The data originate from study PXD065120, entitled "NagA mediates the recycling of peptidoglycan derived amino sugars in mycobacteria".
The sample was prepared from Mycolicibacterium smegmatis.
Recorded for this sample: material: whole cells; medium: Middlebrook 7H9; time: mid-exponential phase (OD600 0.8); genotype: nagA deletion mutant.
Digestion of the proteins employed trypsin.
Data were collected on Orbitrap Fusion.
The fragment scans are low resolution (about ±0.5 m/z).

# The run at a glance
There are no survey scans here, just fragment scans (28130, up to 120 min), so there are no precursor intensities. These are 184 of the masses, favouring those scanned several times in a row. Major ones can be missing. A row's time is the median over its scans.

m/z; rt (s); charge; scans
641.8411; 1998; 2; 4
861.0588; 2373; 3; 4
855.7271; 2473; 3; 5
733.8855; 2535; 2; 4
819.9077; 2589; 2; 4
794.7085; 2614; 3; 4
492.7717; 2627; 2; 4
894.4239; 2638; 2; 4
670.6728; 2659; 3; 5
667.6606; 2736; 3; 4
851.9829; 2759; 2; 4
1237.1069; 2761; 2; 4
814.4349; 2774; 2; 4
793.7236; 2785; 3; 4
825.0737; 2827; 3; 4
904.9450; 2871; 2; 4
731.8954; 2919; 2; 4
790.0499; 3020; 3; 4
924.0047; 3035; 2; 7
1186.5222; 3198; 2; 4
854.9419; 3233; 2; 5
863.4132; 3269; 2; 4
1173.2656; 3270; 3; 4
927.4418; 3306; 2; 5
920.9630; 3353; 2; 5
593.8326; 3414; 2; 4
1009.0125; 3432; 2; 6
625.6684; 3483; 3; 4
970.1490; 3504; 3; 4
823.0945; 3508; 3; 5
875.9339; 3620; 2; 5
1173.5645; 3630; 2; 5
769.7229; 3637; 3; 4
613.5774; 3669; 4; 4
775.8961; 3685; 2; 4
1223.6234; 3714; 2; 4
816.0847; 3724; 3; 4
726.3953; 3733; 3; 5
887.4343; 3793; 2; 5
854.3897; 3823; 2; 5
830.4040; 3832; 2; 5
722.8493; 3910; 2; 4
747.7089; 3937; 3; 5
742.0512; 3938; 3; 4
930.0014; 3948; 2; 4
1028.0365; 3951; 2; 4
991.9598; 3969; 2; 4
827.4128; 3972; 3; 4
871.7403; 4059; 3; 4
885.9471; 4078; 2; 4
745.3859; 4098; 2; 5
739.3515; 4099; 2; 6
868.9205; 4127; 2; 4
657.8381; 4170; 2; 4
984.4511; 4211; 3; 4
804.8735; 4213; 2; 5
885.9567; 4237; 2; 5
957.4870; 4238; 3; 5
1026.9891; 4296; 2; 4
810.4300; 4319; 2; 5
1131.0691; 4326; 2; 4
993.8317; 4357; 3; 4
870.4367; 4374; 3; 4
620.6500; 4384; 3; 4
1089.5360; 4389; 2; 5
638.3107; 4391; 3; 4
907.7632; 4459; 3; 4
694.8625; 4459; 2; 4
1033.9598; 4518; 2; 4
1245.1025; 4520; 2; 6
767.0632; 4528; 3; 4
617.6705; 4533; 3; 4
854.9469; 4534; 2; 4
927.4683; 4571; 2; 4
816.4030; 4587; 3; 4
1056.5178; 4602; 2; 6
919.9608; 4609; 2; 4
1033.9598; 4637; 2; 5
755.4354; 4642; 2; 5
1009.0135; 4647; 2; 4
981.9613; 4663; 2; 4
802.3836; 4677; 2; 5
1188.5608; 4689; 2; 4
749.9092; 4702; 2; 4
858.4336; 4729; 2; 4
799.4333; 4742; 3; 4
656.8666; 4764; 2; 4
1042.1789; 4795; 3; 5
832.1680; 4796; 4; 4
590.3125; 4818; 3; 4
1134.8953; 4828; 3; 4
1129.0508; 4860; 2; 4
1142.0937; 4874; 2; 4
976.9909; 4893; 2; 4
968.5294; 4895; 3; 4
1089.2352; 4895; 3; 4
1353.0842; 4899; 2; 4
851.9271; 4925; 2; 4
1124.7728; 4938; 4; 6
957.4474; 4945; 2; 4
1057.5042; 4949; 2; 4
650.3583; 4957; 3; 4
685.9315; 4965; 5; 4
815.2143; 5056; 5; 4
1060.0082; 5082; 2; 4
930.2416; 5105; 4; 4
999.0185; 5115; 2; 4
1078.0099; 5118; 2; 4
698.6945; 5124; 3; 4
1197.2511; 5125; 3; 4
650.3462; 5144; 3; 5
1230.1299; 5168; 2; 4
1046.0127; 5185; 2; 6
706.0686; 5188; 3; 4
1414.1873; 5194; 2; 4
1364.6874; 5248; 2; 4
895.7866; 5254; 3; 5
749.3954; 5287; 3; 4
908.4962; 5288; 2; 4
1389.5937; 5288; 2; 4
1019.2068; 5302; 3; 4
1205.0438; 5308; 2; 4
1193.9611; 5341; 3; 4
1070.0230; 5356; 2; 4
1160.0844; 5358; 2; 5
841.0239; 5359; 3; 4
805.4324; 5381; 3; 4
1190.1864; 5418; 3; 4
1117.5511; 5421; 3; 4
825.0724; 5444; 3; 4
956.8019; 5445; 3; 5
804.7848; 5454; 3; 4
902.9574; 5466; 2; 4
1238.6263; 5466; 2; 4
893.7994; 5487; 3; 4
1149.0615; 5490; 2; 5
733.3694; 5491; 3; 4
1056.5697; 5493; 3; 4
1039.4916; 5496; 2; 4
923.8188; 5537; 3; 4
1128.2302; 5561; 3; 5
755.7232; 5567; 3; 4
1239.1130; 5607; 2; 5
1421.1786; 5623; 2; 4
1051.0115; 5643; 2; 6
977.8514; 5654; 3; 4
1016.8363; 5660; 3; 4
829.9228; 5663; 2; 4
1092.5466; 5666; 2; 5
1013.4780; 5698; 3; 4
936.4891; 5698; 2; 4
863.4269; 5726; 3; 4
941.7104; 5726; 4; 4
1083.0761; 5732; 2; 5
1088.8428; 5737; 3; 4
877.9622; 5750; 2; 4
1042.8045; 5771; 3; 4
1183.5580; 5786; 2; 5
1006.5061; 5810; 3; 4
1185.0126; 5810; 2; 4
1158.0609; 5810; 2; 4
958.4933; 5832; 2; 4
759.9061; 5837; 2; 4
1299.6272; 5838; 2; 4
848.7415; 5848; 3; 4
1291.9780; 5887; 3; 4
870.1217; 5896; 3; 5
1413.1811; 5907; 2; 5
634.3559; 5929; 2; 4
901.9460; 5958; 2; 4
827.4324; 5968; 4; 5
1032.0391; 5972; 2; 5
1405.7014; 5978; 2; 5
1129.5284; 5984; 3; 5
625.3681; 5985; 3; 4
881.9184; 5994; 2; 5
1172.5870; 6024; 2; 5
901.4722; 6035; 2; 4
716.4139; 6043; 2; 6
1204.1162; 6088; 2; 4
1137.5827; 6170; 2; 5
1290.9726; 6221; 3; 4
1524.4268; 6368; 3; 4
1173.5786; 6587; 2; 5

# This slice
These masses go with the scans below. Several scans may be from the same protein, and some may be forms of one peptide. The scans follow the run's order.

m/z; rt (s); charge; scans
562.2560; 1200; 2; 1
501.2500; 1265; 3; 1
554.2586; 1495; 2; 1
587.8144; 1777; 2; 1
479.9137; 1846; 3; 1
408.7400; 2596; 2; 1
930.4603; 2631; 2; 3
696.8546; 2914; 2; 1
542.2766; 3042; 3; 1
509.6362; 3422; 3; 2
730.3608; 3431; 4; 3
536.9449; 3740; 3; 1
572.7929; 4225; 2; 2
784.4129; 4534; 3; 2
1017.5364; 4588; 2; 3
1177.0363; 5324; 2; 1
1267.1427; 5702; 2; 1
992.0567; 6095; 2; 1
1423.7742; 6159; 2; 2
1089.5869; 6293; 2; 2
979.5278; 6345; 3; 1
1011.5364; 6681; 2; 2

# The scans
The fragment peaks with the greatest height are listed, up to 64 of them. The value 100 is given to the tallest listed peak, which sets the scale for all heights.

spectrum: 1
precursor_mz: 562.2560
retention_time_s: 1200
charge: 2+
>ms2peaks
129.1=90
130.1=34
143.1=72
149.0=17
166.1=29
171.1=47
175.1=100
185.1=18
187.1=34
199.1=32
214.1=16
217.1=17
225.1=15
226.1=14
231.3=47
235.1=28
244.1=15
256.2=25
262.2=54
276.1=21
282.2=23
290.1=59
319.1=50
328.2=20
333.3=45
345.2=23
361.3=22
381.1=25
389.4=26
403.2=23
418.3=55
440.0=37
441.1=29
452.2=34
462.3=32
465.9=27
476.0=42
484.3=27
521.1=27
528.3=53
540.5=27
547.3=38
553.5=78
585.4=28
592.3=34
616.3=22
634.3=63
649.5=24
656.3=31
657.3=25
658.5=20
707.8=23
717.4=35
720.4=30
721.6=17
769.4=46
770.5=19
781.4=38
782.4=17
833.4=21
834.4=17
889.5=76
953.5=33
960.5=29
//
Candidates:
* VAGDM[+15.9949]SEVGSR (near certain)
Interpreted peaks: y1 +R at 175.1; y2 +S at 262.2; y3 +G at 319.1; y4 +V at 418.3; y5 +E at 547.3; y6 +S at 634.3; y7 +M[+15.9949] at 781.4; y9 +GD at 953.5; b2 +VA at 171.1; y6-H2O at 616.3; a2 at 143.1; precursor-H2O++ at 553.5; y7 iso1 at 782.4

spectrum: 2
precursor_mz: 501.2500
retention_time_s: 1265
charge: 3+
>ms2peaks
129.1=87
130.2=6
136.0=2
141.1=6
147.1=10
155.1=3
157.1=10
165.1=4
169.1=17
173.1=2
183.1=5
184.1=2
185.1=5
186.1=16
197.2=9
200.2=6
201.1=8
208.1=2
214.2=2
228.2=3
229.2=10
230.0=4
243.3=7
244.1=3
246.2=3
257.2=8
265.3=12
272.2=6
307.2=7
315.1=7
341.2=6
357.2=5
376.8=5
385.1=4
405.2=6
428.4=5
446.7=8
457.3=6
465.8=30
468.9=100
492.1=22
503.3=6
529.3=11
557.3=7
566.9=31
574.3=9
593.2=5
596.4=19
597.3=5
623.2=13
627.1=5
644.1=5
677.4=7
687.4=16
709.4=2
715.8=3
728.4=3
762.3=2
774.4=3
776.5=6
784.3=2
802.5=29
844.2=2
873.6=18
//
Candidates:
* AGGAISDNATDTPRR (near certain)
Interpreted peaks: y3 +PRR at 428.4; y4 +T at 529.3; y4++ at 265.3; y8++ at 465.8; y10++ +SD at 566.9; y11++ +I at 623.2; y13++ +GA at 687.4; y14++ +G at 715.8; b2 +AG at 129.1; b3 +G at 186.1; b4 +A at 257.2; b6 +IS at 457.3; y1-H2O at 157.1; a4 or b6++ at 229.2

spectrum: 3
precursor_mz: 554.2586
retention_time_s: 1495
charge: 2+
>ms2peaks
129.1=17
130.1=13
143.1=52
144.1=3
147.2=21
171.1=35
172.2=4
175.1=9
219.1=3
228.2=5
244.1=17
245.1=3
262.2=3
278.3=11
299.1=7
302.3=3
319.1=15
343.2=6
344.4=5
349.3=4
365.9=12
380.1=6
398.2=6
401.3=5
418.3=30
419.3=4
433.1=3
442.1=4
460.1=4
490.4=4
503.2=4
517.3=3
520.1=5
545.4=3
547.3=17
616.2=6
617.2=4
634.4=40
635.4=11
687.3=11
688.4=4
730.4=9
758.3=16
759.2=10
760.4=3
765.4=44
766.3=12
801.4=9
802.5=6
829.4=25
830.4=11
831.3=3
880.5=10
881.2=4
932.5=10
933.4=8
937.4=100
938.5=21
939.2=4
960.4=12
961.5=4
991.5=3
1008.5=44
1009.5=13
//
Against scan 1, the neutral mass is about 15.99 Da lighter. Shared peaks include scan 1's b2, y1, y2, y3, y4, y5 and y6. Moved by the same mass: scan 1's y7 to 765.4, y9 to 937.4.
Candidates:
* VAGDMSEVGSR (near certain)
Interpreted peaks: y1 +R at 175.1; y2 +S at 262.2; y3 +G at 319.1; y4 +V at 418.3; y5 +E at 547.3; y6 +S at 634.4; y7 +M at 765.4; y8 +D at 880.5; y9 +G at 937.4; y10 +A at 1008.5; b2 +VA at 171.1; b3 +G at 228.2; b4 +D at 343.2; b10 at 933.4; y2-H2O at 244.1; y4-NH3 at 401.3; y10-NH3 at 991.5; a2 at 143.1; precursor-H2O++ at 545.4; y4 iso1 at 419.3; y6 iso1 at 635.4; y7 iso1 at 766.3; y9 iso1 at 938.5; y10 iso1 at 1009.5

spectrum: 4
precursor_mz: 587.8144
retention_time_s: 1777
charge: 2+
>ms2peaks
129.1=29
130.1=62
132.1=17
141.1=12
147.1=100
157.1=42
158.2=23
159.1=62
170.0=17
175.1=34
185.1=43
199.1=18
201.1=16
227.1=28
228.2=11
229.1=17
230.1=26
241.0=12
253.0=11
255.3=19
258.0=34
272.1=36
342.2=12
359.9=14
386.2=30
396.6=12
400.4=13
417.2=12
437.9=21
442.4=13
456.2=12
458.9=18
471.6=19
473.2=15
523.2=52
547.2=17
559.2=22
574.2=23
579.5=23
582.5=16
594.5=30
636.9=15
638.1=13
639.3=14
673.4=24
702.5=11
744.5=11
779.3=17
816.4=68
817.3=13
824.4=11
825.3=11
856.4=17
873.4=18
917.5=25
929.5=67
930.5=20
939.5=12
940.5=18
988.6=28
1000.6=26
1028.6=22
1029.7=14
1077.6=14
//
Candidates:
* WASAREDLVK (near certain)
Interpreted peaks: y1 +K at 147.1; y8 at 917.5; y9 +A at 988.6; b2 +WA at 258.0; b7 at 816.4; b8 +L at 929.5; b9 +V at 1028.6; y1-H2O at 129.1; y1-NH3 at 130.1; y2-NH3 at 229.1; y3-NH3 at 342.2; a2 at 230.1; a9 at 1000.6; b7 iso1 at 817.3; b8 iso1 at 930.5; b9 iso1 at 1029.7

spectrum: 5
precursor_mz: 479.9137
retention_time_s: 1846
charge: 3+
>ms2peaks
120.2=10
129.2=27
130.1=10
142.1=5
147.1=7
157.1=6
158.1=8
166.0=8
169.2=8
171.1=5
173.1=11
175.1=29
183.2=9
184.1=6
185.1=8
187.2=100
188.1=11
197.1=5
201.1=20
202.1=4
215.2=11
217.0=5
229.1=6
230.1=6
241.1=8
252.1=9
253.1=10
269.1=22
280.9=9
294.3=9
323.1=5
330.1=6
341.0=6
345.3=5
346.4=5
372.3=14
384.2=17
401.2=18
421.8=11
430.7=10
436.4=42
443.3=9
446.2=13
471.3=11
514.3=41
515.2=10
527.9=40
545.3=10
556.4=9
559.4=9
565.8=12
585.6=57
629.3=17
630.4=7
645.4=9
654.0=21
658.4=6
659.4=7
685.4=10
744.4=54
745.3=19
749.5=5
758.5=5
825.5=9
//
Candidates:
* MHDIVPRDELGR (near certain)
Interpreted peaks: y1 +R at 175.1; y3 +LG at 345.3; y3++ at 173.1; y7++ at 421.8; y8++ +V at 471.3; y9++ +I at 527.9; y10++ +D at 585.6; y11++ +H at 654.0; y11+++ at 436.4; b2 +MH at 269.1; b3 +D at 384.2; y1-H2O at 157.1; y1-NH3 at 158.1; y2-NH3 at 215.2; a2 at 241.1

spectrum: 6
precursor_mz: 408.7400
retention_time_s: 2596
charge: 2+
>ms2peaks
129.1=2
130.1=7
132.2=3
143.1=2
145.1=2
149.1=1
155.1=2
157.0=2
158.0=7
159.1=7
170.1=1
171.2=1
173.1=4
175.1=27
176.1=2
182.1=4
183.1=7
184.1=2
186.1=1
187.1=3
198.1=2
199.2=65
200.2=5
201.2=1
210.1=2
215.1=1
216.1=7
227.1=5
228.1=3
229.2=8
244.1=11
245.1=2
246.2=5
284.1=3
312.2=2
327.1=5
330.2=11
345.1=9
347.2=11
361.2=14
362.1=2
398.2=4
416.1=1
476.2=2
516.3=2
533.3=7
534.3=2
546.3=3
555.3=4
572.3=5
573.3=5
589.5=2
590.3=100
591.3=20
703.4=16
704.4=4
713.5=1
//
Candidates:
* LIGWTAR (near certain)
Interpreted peaks: y1 +R at 175.1; y2 +A at 246.2; y3 +T at 347.2; y4 +W at 533.3; y5 +G at 590.3; y6 +I at 703.4; b2 +LI at 227.1; b3 +G at 284.1; y1-NH3 at 158.0; y2-NH3 at 229.2; y3-NH3 at 330.2; y5-H2O at 572.3; a2 at 199.2; imm(W) at 159.1; y4 iso1 at 534.3; y5 iso1 at 591.3; y6 iso1 at 704.4

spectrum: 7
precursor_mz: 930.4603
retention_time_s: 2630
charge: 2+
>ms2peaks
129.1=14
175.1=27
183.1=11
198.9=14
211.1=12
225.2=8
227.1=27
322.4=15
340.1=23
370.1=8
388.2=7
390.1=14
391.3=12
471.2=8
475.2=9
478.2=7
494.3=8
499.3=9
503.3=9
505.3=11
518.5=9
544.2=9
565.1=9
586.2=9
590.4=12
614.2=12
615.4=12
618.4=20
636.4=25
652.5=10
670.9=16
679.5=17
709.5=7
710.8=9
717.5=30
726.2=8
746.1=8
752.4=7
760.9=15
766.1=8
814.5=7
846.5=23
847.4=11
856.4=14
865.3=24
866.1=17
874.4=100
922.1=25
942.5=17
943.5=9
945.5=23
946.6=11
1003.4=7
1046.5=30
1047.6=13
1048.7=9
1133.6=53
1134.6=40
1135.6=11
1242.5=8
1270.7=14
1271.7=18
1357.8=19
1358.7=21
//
Candidates:
* LPEYSHSTVEVLNSER (near certain)
Interpreted peaks: y1 +R at 175.1; y4 +NSE at 505.3; y5 +L at 618.4; y6 +V at 717.5; y7 +E at 846.5; y8 +V at 945.5; y9 +T at 1046.5; y10 +S at 1133.6; y11 +H at 1270.7; y12 +S at 1357.8; y12++ at 679.5; y13++ +Y at 760.9; y15++ +PE at 874.4; b2 +LP at 211.1; b3 +E at 340.1; b4 +Y at 503.3; b5 +S at 590.4; b7 +HS at 814.5; b11 at 1242.5; b6-H2O at 709.5; a2 at 183.1; a4 at 475.2; y7 iso1 at 847.4; y8 iso1 at 946.6; y9 iso1 at 1047.6; y10 iso1 at 1134.6

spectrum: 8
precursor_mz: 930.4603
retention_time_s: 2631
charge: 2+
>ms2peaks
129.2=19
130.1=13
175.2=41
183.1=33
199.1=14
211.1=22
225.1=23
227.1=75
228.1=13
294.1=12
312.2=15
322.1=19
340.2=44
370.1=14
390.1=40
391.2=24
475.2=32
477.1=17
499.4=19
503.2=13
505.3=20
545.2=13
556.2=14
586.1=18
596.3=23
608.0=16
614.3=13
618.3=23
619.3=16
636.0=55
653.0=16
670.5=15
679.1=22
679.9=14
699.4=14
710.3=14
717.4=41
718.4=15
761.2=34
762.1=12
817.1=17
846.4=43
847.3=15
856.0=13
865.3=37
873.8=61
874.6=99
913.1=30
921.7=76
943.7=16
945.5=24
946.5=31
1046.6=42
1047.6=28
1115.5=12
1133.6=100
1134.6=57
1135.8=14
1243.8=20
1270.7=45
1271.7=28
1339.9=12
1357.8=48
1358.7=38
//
Same precursor as scan 7 and at about the same time. Shared peaks include that scan's y6, y7, y8, y9, y10, y11, y12 and y13++.
Candidates:
* LPEYSHSTVEVLNSER (near certain)
Interpreted peaks: y1 +R at 175.2; y3 +SE at 391.2; y4 +N at 505.3; y5 +L at 618.3; y6 +V at 717.4; y7 +E at 846.4; y8 +V at 945.5; y9 +T at 1046.6; y10 +S at 1133.6; y11 +H at 1270.7; y11++ at 636.0; y12 +S at 1357.8; y13++ +Y at 761.2; y15++ +PE at 873.8; b2 +LP at 211.1; b3 +E at 340.2; b4 +Y at 503.2; y12-H2O++ at 670.5; a2 at 183.1; a3 at 312.2; a6 or y6-H2O at 699.4; precursor-H2O++ at 921.7; y6 iso1 at 718.4; y7 iso1 at 847.3; y9 iso1 at 1047.6; y10 iso1 at 1134.6; y11 iso1 at 1271.7; y12 iso1 at 1358.7

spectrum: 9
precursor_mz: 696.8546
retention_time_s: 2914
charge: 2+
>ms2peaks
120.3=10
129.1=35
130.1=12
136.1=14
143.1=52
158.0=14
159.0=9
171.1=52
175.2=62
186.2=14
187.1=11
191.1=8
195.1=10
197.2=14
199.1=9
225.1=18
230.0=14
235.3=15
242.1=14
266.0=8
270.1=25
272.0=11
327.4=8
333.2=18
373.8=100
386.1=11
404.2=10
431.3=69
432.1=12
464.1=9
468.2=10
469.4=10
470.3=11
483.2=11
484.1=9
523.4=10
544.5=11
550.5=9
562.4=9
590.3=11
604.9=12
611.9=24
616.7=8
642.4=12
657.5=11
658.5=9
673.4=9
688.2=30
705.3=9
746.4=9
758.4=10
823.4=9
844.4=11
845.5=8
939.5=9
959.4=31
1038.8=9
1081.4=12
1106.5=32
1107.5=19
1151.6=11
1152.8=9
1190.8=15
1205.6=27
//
Candidates:
* AVVFDDRWASAR (near certain)
Interpreted peaks: y1 +R at 175.2; y3 +SA at 333.2; y4 +A at 404.2; y5 +W at 590.3; y6 +R at 746.4; y6++ at 373.8; y7++ +D at 431.3; y9++ +FD at 562.4; y10++ +V at 611.9; b2 +AV at 171.1; b3 +V at 270.1; y1-NH3 at 158.0; y4-H2O at 386.1; y7-NH3 at 844.4; y8-NH3 at 959.4; y9-NH3 at 1106.5; y10-NH3 at 1205.6; a2 at 143.1; a3 at 242.1; precursor-H2O++ at 688.2; imm(F) at 120.3; y9-NH3 iso1 at 1107.5

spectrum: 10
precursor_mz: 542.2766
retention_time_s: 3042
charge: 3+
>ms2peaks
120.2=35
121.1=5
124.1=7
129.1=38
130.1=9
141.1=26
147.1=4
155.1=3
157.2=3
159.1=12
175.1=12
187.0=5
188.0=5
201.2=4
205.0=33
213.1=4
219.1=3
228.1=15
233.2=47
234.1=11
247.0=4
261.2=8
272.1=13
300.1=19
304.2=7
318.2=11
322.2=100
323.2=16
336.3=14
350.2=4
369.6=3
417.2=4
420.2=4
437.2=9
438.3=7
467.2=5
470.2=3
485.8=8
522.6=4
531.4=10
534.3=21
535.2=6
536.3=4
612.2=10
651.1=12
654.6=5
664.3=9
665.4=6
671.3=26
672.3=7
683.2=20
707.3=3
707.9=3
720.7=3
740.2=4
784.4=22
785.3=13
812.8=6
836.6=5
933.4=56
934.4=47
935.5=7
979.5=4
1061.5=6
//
Candidates:
* FLGM[+15.9949]VKPGDQVDFR (near certain)
Interpreted peaks: y1 +R at 175.1; y2 +F at 322.2; y3 +D at 437.2; y3++ at 219.1; y5 +QV at 664.3; y8 +PGD at 933.4; y8++ at 467.2; y9 +K at 1061.5; y9++ at 531.4; y11++ +M[+15.9949]V at 654.6; y12++ +G at 683.2; b2 +FL at 261.2; b3 +G at 318.2; y1-H2O at 157.2; y2-H2O at 304.2; y3-NH3 at 420.2; b3-H2O at 300.1; a2 at 233.2; imm(F) at 120.2

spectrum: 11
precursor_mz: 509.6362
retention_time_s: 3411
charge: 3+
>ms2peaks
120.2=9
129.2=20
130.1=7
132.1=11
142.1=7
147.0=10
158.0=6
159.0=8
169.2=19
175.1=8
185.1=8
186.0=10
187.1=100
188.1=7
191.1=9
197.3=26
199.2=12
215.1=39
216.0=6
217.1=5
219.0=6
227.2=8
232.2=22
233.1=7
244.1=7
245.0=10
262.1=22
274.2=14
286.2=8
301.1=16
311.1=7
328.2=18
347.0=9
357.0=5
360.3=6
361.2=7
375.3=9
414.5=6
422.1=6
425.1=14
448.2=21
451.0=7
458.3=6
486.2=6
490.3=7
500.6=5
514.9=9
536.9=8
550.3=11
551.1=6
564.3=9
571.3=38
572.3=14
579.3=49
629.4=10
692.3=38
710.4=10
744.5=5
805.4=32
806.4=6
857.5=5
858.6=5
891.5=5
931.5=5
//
Candidates:
* TLGKPVNFVPVIDK (near certain)
Interpreted peaks: y1 +K at 147.0; y2 +D at 262.1; y3 +I at 375.3; y5 +PV at 571.3; y5++ at 286.2; y8 +NFV at 931.5; y10++ +PV at 564.3; b2 +TL at 215.1; b7 at 710.4; b8 +F at 857.5; y2-NH3 at 245.0; b6-NH3 at 579.3; a2 at 187.1; imm(F) at 120.2; y5 iso1 at 572.3

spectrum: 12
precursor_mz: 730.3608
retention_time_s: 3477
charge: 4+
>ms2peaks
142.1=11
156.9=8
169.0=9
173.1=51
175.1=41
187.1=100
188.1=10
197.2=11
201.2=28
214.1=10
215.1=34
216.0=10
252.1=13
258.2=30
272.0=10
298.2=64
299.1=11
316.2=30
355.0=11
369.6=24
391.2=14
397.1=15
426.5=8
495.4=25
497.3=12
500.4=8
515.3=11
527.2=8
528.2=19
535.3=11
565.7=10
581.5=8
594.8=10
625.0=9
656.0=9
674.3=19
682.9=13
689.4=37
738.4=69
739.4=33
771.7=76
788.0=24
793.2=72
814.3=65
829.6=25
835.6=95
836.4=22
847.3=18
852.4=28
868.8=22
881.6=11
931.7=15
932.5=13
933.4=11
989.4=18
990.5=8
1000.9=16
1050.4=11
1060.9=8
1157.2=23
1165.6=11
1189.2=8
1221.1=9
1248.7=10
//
Candidates:
* DVTVGAPVDM[+15.9949]RPFAVVSGDHNPIHTDR (near certain)
Interpreted peaks: y1 +R at 175.1; y3 +TD at 391.2; y4 +H at 528.2; y6 +PI at 738.4; y7 +N at 852.4; y7++ at 426.5; y8 +H at 989.4; y8++ at 495.4; y10++ +GD at 581.5; y11 +S at 1248.7; y11++ at 625.0; y12++ +V at 674.3; y16++ at 881.6; b2 +DV at 215.1; b3 +T at 316.2; b3-H2O at 298.2; b4-H2O at 397.1; a2 at 187.1; a6 at 515.3; y23+++ or b16++ at 835.6; y8 iso1 at 990.5

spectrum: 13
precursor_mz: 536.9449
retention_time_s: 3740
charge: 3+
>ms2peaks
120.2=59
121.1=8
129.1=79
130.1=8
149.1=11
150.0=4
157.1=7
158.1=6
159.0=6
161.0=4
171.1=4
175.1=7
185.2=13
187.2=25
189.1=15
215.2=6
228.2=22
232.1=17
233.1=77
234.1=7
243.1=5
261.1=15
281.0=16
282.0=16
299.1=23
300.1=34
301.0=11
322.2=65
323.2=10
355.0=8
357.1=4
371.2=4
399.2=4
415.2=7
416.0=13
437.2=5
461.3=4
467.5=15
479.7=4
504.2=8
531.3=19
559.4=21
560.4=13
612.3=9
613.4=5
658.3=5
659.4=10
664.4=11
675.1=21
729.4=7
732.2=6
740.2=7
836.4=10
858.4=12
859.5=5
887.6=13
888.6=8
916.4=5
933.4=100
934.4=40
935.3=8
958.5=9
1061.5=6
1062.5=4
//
Relative to scan 10, the neutral mass is about 16.00 Da lighter. Shared peaks include scan 10's b2, y1, y2, y3, y5, y8, y8++ and y9. Shifted by that mass, divided by the ion's charge: that scan's y12++ to 675.1.
Candidates:
* FLGMVKPGDQVDFR (near certain)
Interpreted peaks: y1 +R at 175.1; y2 +F at 322.2; y3 +D at 437.2; y5 +QV at 664.4; y7 +GD at 836.4; y8 +P at 933.4; y8++ at 467.5; y9 +K at 1061.5; y12++ +GMV at 675.1; b2 +FL at 261.1; b8++ at 416.0; y1-H2O at 157.1; b2-H2O at 243.1; b3-H2O at 300.1; b6-H2O at 658.3; b6-NH3 at 659.4; a2 at 233.1; imm(F) at 120.2; y8 iso1 at 934.4; y9 iso1 at 1062.5

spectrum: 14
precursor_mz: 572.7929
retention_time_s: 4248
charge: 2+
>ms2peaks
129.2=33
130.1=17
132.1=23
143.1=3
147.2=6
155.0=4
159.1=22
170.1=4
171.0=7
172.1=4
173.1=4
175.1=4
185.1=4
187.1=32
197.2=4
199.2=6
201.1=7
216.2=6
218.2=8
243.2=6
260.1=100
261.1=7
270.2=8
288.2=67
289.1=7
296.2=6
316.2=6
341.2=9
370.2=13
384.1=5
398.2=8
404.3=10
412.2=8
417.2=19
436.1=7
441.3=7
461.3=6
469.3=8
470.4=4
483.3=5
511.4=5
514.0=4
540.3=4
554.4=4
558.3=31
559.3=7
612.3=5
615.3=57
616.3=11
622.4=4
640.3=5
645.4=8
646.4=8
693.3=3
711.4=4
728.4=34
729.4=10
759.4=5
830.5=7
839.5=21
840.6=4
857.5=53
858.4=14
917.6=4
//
Candidates:
* TWELGPGWAK (near certain)
Interpreted peaks: y1 +K at 147.2; y2 +A at 218.2; y3 +W at 404.3; y4 +G at 461.3; y5 +P at 558.3; y6 +G at 615.3; y7 +L at 728.4; y8 +E at 857.5; b2 +TW at 288.2; b3 +E at 417.2; y1-H2O at 129.2; y2-NH3 at 201.1; y5-H2O at 540.3; y7-NH3 at 711.4; y8-H2O at 839.5; b2-H2O at 270.2; a2 at 260.1; imm(W) at 159.1; y6 iso1 at 616.3; y7 iso1 at 729.4; y8-H2O iso1 at 840.6; y8 iso1 at 858.4

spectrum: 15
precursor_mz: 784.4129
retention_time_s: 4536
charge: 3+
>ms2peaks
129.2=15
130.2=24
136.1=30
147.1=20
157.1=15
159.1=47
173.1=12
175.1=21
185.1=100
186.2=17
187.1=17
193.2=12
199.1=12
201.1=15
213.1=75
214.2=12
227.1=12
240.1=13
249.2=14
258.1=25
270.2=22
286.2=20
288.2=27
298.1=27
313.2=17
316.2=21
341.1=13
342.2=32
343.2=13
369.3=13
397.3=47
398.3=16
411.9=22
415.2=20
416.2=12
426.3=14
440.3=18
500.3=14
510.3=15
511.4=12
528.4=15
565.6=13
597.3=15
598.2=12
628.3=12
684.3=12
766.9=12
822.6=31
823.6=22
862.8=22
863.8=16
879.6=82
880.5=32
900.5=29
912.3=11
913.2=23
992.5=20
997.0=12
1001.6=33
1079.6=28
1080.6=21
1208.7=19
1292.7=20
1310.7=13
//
Candidates:
* LVEWVGTEQTESLGPQSIHLK (near certain)
Interpreted peaks: y1 +K at 147.1; y3 +HL at 397.3; y3++ at 199.1; y4 +I at 510.3; y5 +S at 597.3; y7 +PQ at 822.6; y7++ at 411.9; y8 +G at 879.6; y8++ at 440.3; y9 +L at 992.5; y10 +S at 1079.6; y11 +E at 1208.7; y16++ at 862.8; b2 +LV at 213.1; b3 +E at 342.2; b4 +W at 528.4; b6 +VG at 684.3; y12-NH3 at 1292.7; a2 at 185.1; a4 at 500.3; imm(W) at 159.1; y3 iso1 at 398.3; y8 iso1 at 880.5; y10 iso1 at 1080.6

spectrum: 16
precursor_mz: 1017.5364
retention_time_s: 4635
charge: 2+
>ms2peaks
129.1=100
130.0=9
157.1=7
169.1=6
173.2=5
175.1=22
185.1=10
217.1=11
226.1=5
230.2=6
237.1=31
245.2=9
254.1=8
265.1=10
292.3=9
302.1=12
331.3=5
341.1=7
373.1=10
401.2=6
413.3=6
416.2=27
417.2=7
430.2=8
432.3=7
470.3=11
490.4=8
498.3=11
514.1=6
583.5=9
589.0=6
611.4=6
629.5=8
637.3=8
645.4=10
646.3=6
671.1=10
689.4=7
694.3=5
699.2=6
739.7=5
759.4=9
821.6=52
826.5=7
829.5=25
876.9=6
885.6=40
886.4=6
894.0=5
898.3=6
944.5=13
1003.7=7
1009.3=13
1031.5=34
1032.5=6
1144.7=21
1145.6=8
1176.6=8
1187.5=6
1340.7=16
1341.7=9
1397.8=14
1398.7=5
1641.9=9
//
Candidates:
* TYKPFGPVLSDAINDQLR (near certain)
Interpreted peaks: y1 +R at 175.1; y3 +QL at 416.2; y5 +ND at 645.4; y7 +AI at 829.5; y8 +D at 944.5; y9 +S at 1031.5; y10 +L at 1144.7; y12 +PV at 1340.7; y12++ at 671.1; y13 +G at 1397.8; y15 +PF at 1641.9; y15++ at 821.6; y16++ +K at 885.6; b2 +TY at 265.1; b4 +KP at 490.4; b5 +F at 637.3; b6 +G at 694.3; b9 +PVL at 1003.7; y1-H2O at 157.1; b11-H2O at 1187.5; a2 at 237.1; precursor-NH3++ at 1009.3; y3 iso1 at 417.2; y9 iso1 at 1032.5; y10 iso1 at 1145.6; y12 iso1 at 1341.7; y13 iso1 at 1398.7

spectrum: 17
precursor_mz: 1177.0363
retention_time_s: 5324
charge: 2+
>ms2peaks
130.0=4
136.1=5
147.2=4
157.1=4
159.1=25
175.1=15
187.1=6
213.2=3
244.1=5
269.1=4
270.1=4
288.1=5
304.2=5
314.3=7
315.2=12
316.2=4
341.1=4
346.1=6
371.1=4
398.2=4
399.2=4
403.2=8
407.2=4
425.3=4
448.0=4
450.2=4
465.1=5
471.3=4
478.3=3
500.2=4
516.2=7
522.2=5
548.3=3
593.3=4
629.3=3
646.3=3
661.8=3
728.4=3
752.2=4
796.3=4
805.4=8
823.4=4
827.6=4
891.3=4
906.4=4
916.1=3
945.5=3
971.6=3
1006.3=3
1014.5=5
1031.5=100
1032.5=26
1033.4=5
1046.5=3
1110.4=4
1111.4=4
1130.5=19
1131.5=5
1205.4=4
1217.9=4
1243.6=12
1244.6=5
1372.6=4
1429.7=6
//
Candidates:
* AGWYDTETGELVPEC[+57.0215]EIVER (near certain)
Interpreted peaks: y1 +R at 175.1; y2 +E at 304.2; y3 +V at 403.2; y4 +I at 516.2; y8 at 1031.5; y9 +V at 1130.5; y10 +L at 1243.6; y11 +E at 1372.6; y12 +G at 1429.7; b3 +AGW at 315.2; b4 +Y at 478.3; b5 +D at 593.3; b7 +TE at 823.4; b10 +TGE at 1110.4; y1-H2O at 157.1; y8-NH3 at 1014.5; b8-H2O at 906.4; b11-H2O at 1205.4; a4 at 450.2; imm(Y) at 136.1; imm(W) at 159.1; y8 iso1 at 1032.5; y9 iso1 at 1131.5; y10 iso1 at 1244.6

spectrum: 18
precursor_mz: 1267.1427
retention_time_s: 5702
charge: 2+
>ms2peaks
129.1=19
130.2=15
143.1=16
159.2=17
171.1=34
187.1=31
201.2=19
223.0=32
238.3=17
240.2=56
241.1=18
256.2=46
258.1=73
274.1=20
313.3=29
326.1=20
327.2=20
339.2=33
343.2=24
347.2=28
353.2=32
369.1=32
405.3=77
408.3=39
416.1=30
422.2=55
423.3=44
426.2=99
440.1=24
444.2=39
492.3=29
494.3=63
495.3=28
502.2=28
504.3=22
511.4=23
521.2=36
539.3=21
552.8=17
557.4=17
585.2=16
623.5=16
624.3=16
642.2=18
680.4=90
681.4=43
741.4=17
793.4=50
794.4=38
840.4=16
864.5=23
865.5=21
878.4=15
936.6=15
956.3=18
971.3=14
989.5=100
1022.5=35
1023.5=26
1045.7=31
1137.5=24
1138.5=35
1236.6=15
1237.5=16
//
Candidates:
* GISVSLPSAGGASGGVVDSAALGEFAEK (near certain)
Interpreted peaks: y3 +AEK at 347.2; y4 +F at 494.3; y6 +GE at 680.4; y7 +L at 793.4; y8 +A at 864.5; y10 +SA at 1022.5; y11 +D at 1137.5; y12 +V at 1236.6; y23++ at 1045.7; y25++ +VS at 1138.5; b2 +GI at 171.1; b3 +S at 258.1; b5 +VS at 444.2; b6 +L at 557.4; b8 +PS at 741.4; y1-H2O at 129.1; b3-H2O at 240.2; b4-H2O at 339.2; b5-H2O at 426.2; b6-H2O at 539.3; a2 at 143.1; y4 iso1 at 495.3; y6 iso1 at 681.4; y10 iso1 at 1023.5

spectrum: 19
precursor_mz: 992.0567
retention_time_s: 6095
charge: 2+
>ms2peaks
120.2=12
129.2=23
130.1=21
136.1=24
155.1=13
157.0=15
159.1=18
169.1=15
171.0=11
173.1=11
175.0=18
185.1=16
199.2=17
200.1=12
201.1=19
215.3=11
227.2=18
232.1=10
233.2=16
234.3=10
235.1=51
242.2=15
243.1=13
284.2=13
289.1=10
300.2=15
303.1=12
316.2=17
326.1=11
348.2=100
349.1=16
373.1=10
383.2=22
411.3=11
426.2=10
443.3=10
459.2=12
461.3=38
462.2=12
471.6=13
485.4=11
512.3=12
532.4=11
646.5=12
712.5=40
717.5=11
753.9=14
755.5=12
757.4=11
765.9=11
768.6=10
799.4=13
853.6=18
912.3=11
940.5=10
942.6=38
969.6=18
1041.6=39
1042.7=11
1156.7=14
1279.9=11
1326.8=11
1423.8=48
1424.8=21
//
Candidates:
* SFILVPGIDVPFHSSVLR (near certain)
Interpreted peaks: y1 +R at 175.0; y9 at 1041.6; y10 +D at 1156.7; y12 +GI at 1326.8; y13 +P at 1423.8; y13++ at 712.5; b2 +SF at 235.1; b3 +I at 348.2; b4 +L at 461.3; b14++ at 755.5; b4-H2O at 443.3; a5 at 532.4; b9 or y8 at 942.6; b4 iso1 at 462.2; y9 iso1 at 1042.7; y13 iso1 at 1424.8

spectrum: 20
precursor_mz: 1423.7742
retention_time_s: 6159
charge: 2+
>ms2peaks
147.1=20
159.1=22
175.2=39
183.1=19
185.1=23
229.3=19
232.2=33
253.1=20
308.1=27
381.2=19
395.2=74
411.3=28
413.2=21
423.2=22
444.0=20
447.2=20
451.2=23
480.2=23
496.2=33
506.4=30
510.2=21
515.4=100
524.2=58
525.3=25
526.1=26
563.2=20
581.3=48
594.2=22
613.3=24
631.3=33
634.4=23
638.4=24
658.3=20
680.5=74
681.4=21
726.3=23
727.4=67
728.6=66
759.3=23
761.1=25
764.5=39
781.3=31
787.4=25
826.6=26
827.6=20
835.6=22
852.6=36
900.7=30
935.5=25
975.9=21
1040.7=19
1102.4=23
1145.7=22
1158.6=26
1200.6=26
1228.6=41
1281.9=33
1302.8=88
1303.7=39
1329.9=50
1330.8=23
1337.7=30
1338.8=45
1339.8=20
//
Candidates:
* VADHTGVTATFGAPLAPTLTVVPDALVGR (near certain)
Interpreted peaks: y1 +R at 175.2; y2 +G at 232.2; y5 +ALV at 515.4; y7 +PD at 727.4; y8 +V at 826.6; y13 at 1337.7; y27++ at 1338.8; b4 at 423.2; b5 +T at 524.2; b6 +G at 581.3; b7 +V at 680.5; b8 +T at 781.3; b9 +A at 852.6; b13 at 1228.6; y6-NH3 at 613.3; b5-H2O at 506.4; b6-H2O at 563.2; b10-H2O at 935.5; a13 at 1200.6; b5 iso1 at 525.3; b7 iso1 at 681.4

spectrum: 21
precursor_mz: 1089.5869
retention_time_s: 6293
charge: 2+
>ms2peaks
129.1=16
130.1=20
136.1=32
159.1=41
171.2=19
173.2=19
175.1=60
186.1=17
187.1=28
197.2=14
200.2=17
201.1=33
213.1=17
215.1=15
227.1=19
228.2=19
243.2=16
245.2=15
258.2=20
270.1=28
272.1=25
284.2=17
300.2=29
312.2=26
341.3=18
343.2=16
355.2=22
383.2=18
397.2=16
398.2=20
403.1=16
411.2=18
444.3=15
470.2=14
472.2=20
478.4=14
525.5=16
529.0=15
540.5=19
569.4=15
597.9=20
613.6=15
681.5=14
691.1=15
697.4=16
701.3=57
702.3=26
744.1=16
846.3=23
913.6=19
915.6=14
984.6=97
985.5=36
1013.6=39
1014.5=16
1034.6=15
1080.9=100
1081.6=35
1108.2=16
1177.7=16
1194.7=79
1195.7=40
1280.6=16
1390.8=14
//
Candidates:
* RDASGPLAVVLDAPDVLWAGR (near certain)
Interpreted peaks: y1 +R at 175.1; y6 at 701.3; y8 +PD at 913.6; y9 +A at 984.6; b2 +RD at 272.1; b3 +A at 343.2; b7 at 697.4; b11++ at 540.5; b12 +D at 1194.7; y2-NH3 at 215.1; y4-NH3 at 472.2; b5-NH3 at 470.2; a1 at 129.1; b12++ or y11-H2O++ at 597.9; precursor-H2O++ at 1080.9; imm(W) at 159.1; y6 iso1 at 702.3; y9 iso1 at 985.5; b12 iso1 at 1195.7

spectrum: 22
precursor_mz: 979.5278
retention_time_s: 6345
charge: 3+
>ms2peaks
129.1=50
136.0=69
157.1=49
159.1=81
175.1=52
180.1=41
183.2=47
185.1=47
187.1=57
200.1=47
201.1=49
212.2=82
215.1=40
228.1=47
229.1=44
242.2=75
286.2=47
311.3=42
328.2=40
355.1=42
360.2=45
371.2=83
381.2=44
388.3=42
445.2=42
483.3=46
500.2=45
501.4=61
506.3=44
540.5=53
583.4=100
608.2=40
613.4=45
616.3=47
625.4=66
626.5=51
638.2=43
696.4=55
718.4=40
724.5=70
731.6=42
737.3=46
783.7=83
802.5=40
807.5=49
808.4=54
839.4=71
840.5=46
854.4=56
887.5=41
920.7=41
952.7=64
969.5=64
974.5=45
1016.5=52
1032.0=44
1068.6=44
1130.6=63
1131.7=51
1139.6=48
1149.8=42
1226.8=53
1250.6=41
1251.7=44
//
Candidates:
* RNQLLVDLGSELNLGAIDGAAEADLGALK (near certain)
Interpreted peaks: y4 at 388.3; y5 +L at 501.4; y6 +D at 616.3; y9 +AEA at 887.5; y12 +DGA at 1130.6; b3++ +RNQ at 200.1; b5 +LL at 625.4; b6 +V at 724.5; b11++ at 613.4; b14++ +LNL at 783.7; y2-H2O at 242.2; y5-H2O at 483.3; a3 at 371.2; a1 or y1-H2O at 129.1; y12 iso1 at 1131.7

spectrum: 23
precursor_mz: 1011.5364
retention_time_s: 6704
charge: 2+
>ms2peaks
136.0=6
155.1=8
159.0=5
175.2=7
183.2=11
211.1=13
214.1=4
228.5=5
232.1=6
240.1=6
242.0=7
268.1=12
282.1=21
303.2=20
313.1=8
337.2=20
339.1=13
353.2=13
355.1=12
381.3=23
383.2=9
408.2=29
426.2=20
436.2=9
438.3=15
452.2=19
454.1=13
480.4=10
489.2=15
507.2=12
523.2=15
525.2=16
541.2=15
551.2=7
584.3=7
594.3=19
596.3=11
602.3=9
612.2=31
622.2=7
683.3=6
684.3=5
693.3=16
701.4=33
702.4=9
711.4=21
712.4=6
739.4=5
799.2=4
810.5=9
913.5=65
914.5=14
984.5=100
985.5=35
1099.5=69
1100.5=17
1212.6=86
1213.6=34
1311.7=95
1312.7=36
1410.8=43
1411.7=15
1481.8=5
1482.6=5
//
Against scan 21, this peptide measures about 156.10 Da lighter. The peaks in common include that scan's y1, y6, y8 and y9. Moved by the same mass: scan 21's b7 to 541.2 (b6 here).
Candidates:
* DASGPLAVVLDAPDVLWAGR (near certain)
Interpreted peaks: y1 +R at 175.2; y2 +G at 232.1; y3 +A at 303.2; y4 +W at 489.2; y5 +L at 602.3; y6 +V at 701.4; y8 +PD at 913.5; y9 +A at 984.5; y10 +D at 1099.5; y11 +L at 1212.6; y12 +V at 1311.7; y13 +V at 1410.8; y14 +A at 1481.8; b6 at 541.2; b7 +A at 612.2; b8 +V at 711.4; b9 +V at 810.5; y2-H2O at 214.1; b4-H2O at 313.1; b6-H2O at 523.2; b7-H2O at 594.3; b8-H2O at 693.3; y6 iso1 at 702.4; b8 iso1 at 712.4; y8 iso1 at 914.5; y9 iso1 at 985.5; y10 iso1 at 1100.5; y11 iso1 at 1213.6; y12 iso1 at 1312.7; y13 iso1 at 1411.7; y14 iso1 at 1482.6

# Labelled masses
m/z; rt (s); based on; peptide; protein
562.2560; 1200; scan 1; VAGDM[+15.9949]SEVGSR; Fatty acid synthase (I7GCU8)
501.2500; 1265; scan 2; AGGAISDNATDTPRR; Fatty acid synthase (I7GCU8)
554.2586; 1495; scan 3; VAGDMSEVGSR; Fatty acid synthase (I7GCU8)
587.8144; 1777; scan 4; WASAREDLVK; Fatty acid synthase (I7GCU8)
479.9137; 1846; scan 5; MHDIVPRDELGR; Fatty acid synthase (I7GCU8)
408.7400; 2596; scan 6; LIGWTAR; Fatty acid synthase (I7GCU8)
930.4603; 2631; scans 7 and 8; LPEYSHSTVEVLNSER; Fatty acid synthase (I7GCU8)
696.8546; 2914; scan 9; AVVFDDRWASAR; Fatty acid synthase (I7GCU8)
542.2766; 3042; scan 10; FLGM[+15.9949]VKPGDQVDFR; Fatty acid synthase (I7GCU8)
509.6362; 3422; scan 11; TLGKPVNFVPVIDK; Fatty acid synthase (I7GCU8)
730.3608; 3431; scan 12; DVTVGAPVDM[+15.9949]RPFAVVSGDHNPIHTDR; Fatty acid synthase (I7GCU8)
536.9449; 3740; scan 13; FLGMVKPGDQVDFR; Fatty acid synthase (I7GCU8)
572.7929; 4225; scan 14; TWELGPGWAK; Fatty acid synthase (I7GCU8)
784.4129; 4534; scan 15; LVEWVGTEQTESLGPQSIHLK; Fatty acid synthase (I7GCU8)
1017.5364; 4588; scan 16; TYKPFGPVLSDAINDQLR; Fatty acid synthase (I7GCU8)
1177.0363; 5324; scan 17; AGWYDTETGELVPEC[+57.0215]EIVER; Fatty acid synthase (I7GCU8)
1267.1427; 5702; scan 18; GISVSLPSAGGASGGVVDSAALGEFAEK; Fatty acid synthase (I7GCU8)
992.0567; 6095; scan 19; SFILVPGIDVPFHSSVLR; Fatty acid synthase (I7GCU8)
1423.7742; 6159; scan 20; VADHTGVTATFGAPLAPTLTVVPDALVGR; Fatty acid synthase (I7GCU8)
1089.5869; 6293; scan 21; RDASGPLAVVLDAPDVLWAGR; Fatty acid synthase (I7GCU8)
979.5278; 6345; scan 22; RNQLLVDLGSELNLGAIDGAAEADLGALK; Fatty acid synthase (I7GCU8)
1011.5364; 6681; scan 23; DASGPLAVVLDAPDVLWAGR; Fatty acid synthase (I7GCU8)

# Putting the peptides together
- Scans 1, 2, 3, 4, 5, 6, 7, 8, 9, 10, 11, 12, 13, 14, 15, 16, 17, 18, 19, 20, 21, 22 and 23: 20 peptides of Fatty acid synthase (MSMEI_4637, I7GCU8). These scans cover residues 852-865, 941-961, 1077-1105, 1209-1223, 1227-1253, 1292-1312, 1484-1495, 1570-1587, 1721-1736, 1831-1859, 1868-1885, 1905-1914, 1965-1992, 2053-2069, 2209-2229, 2245-2255 and 2510-2529 of its 3089 residues.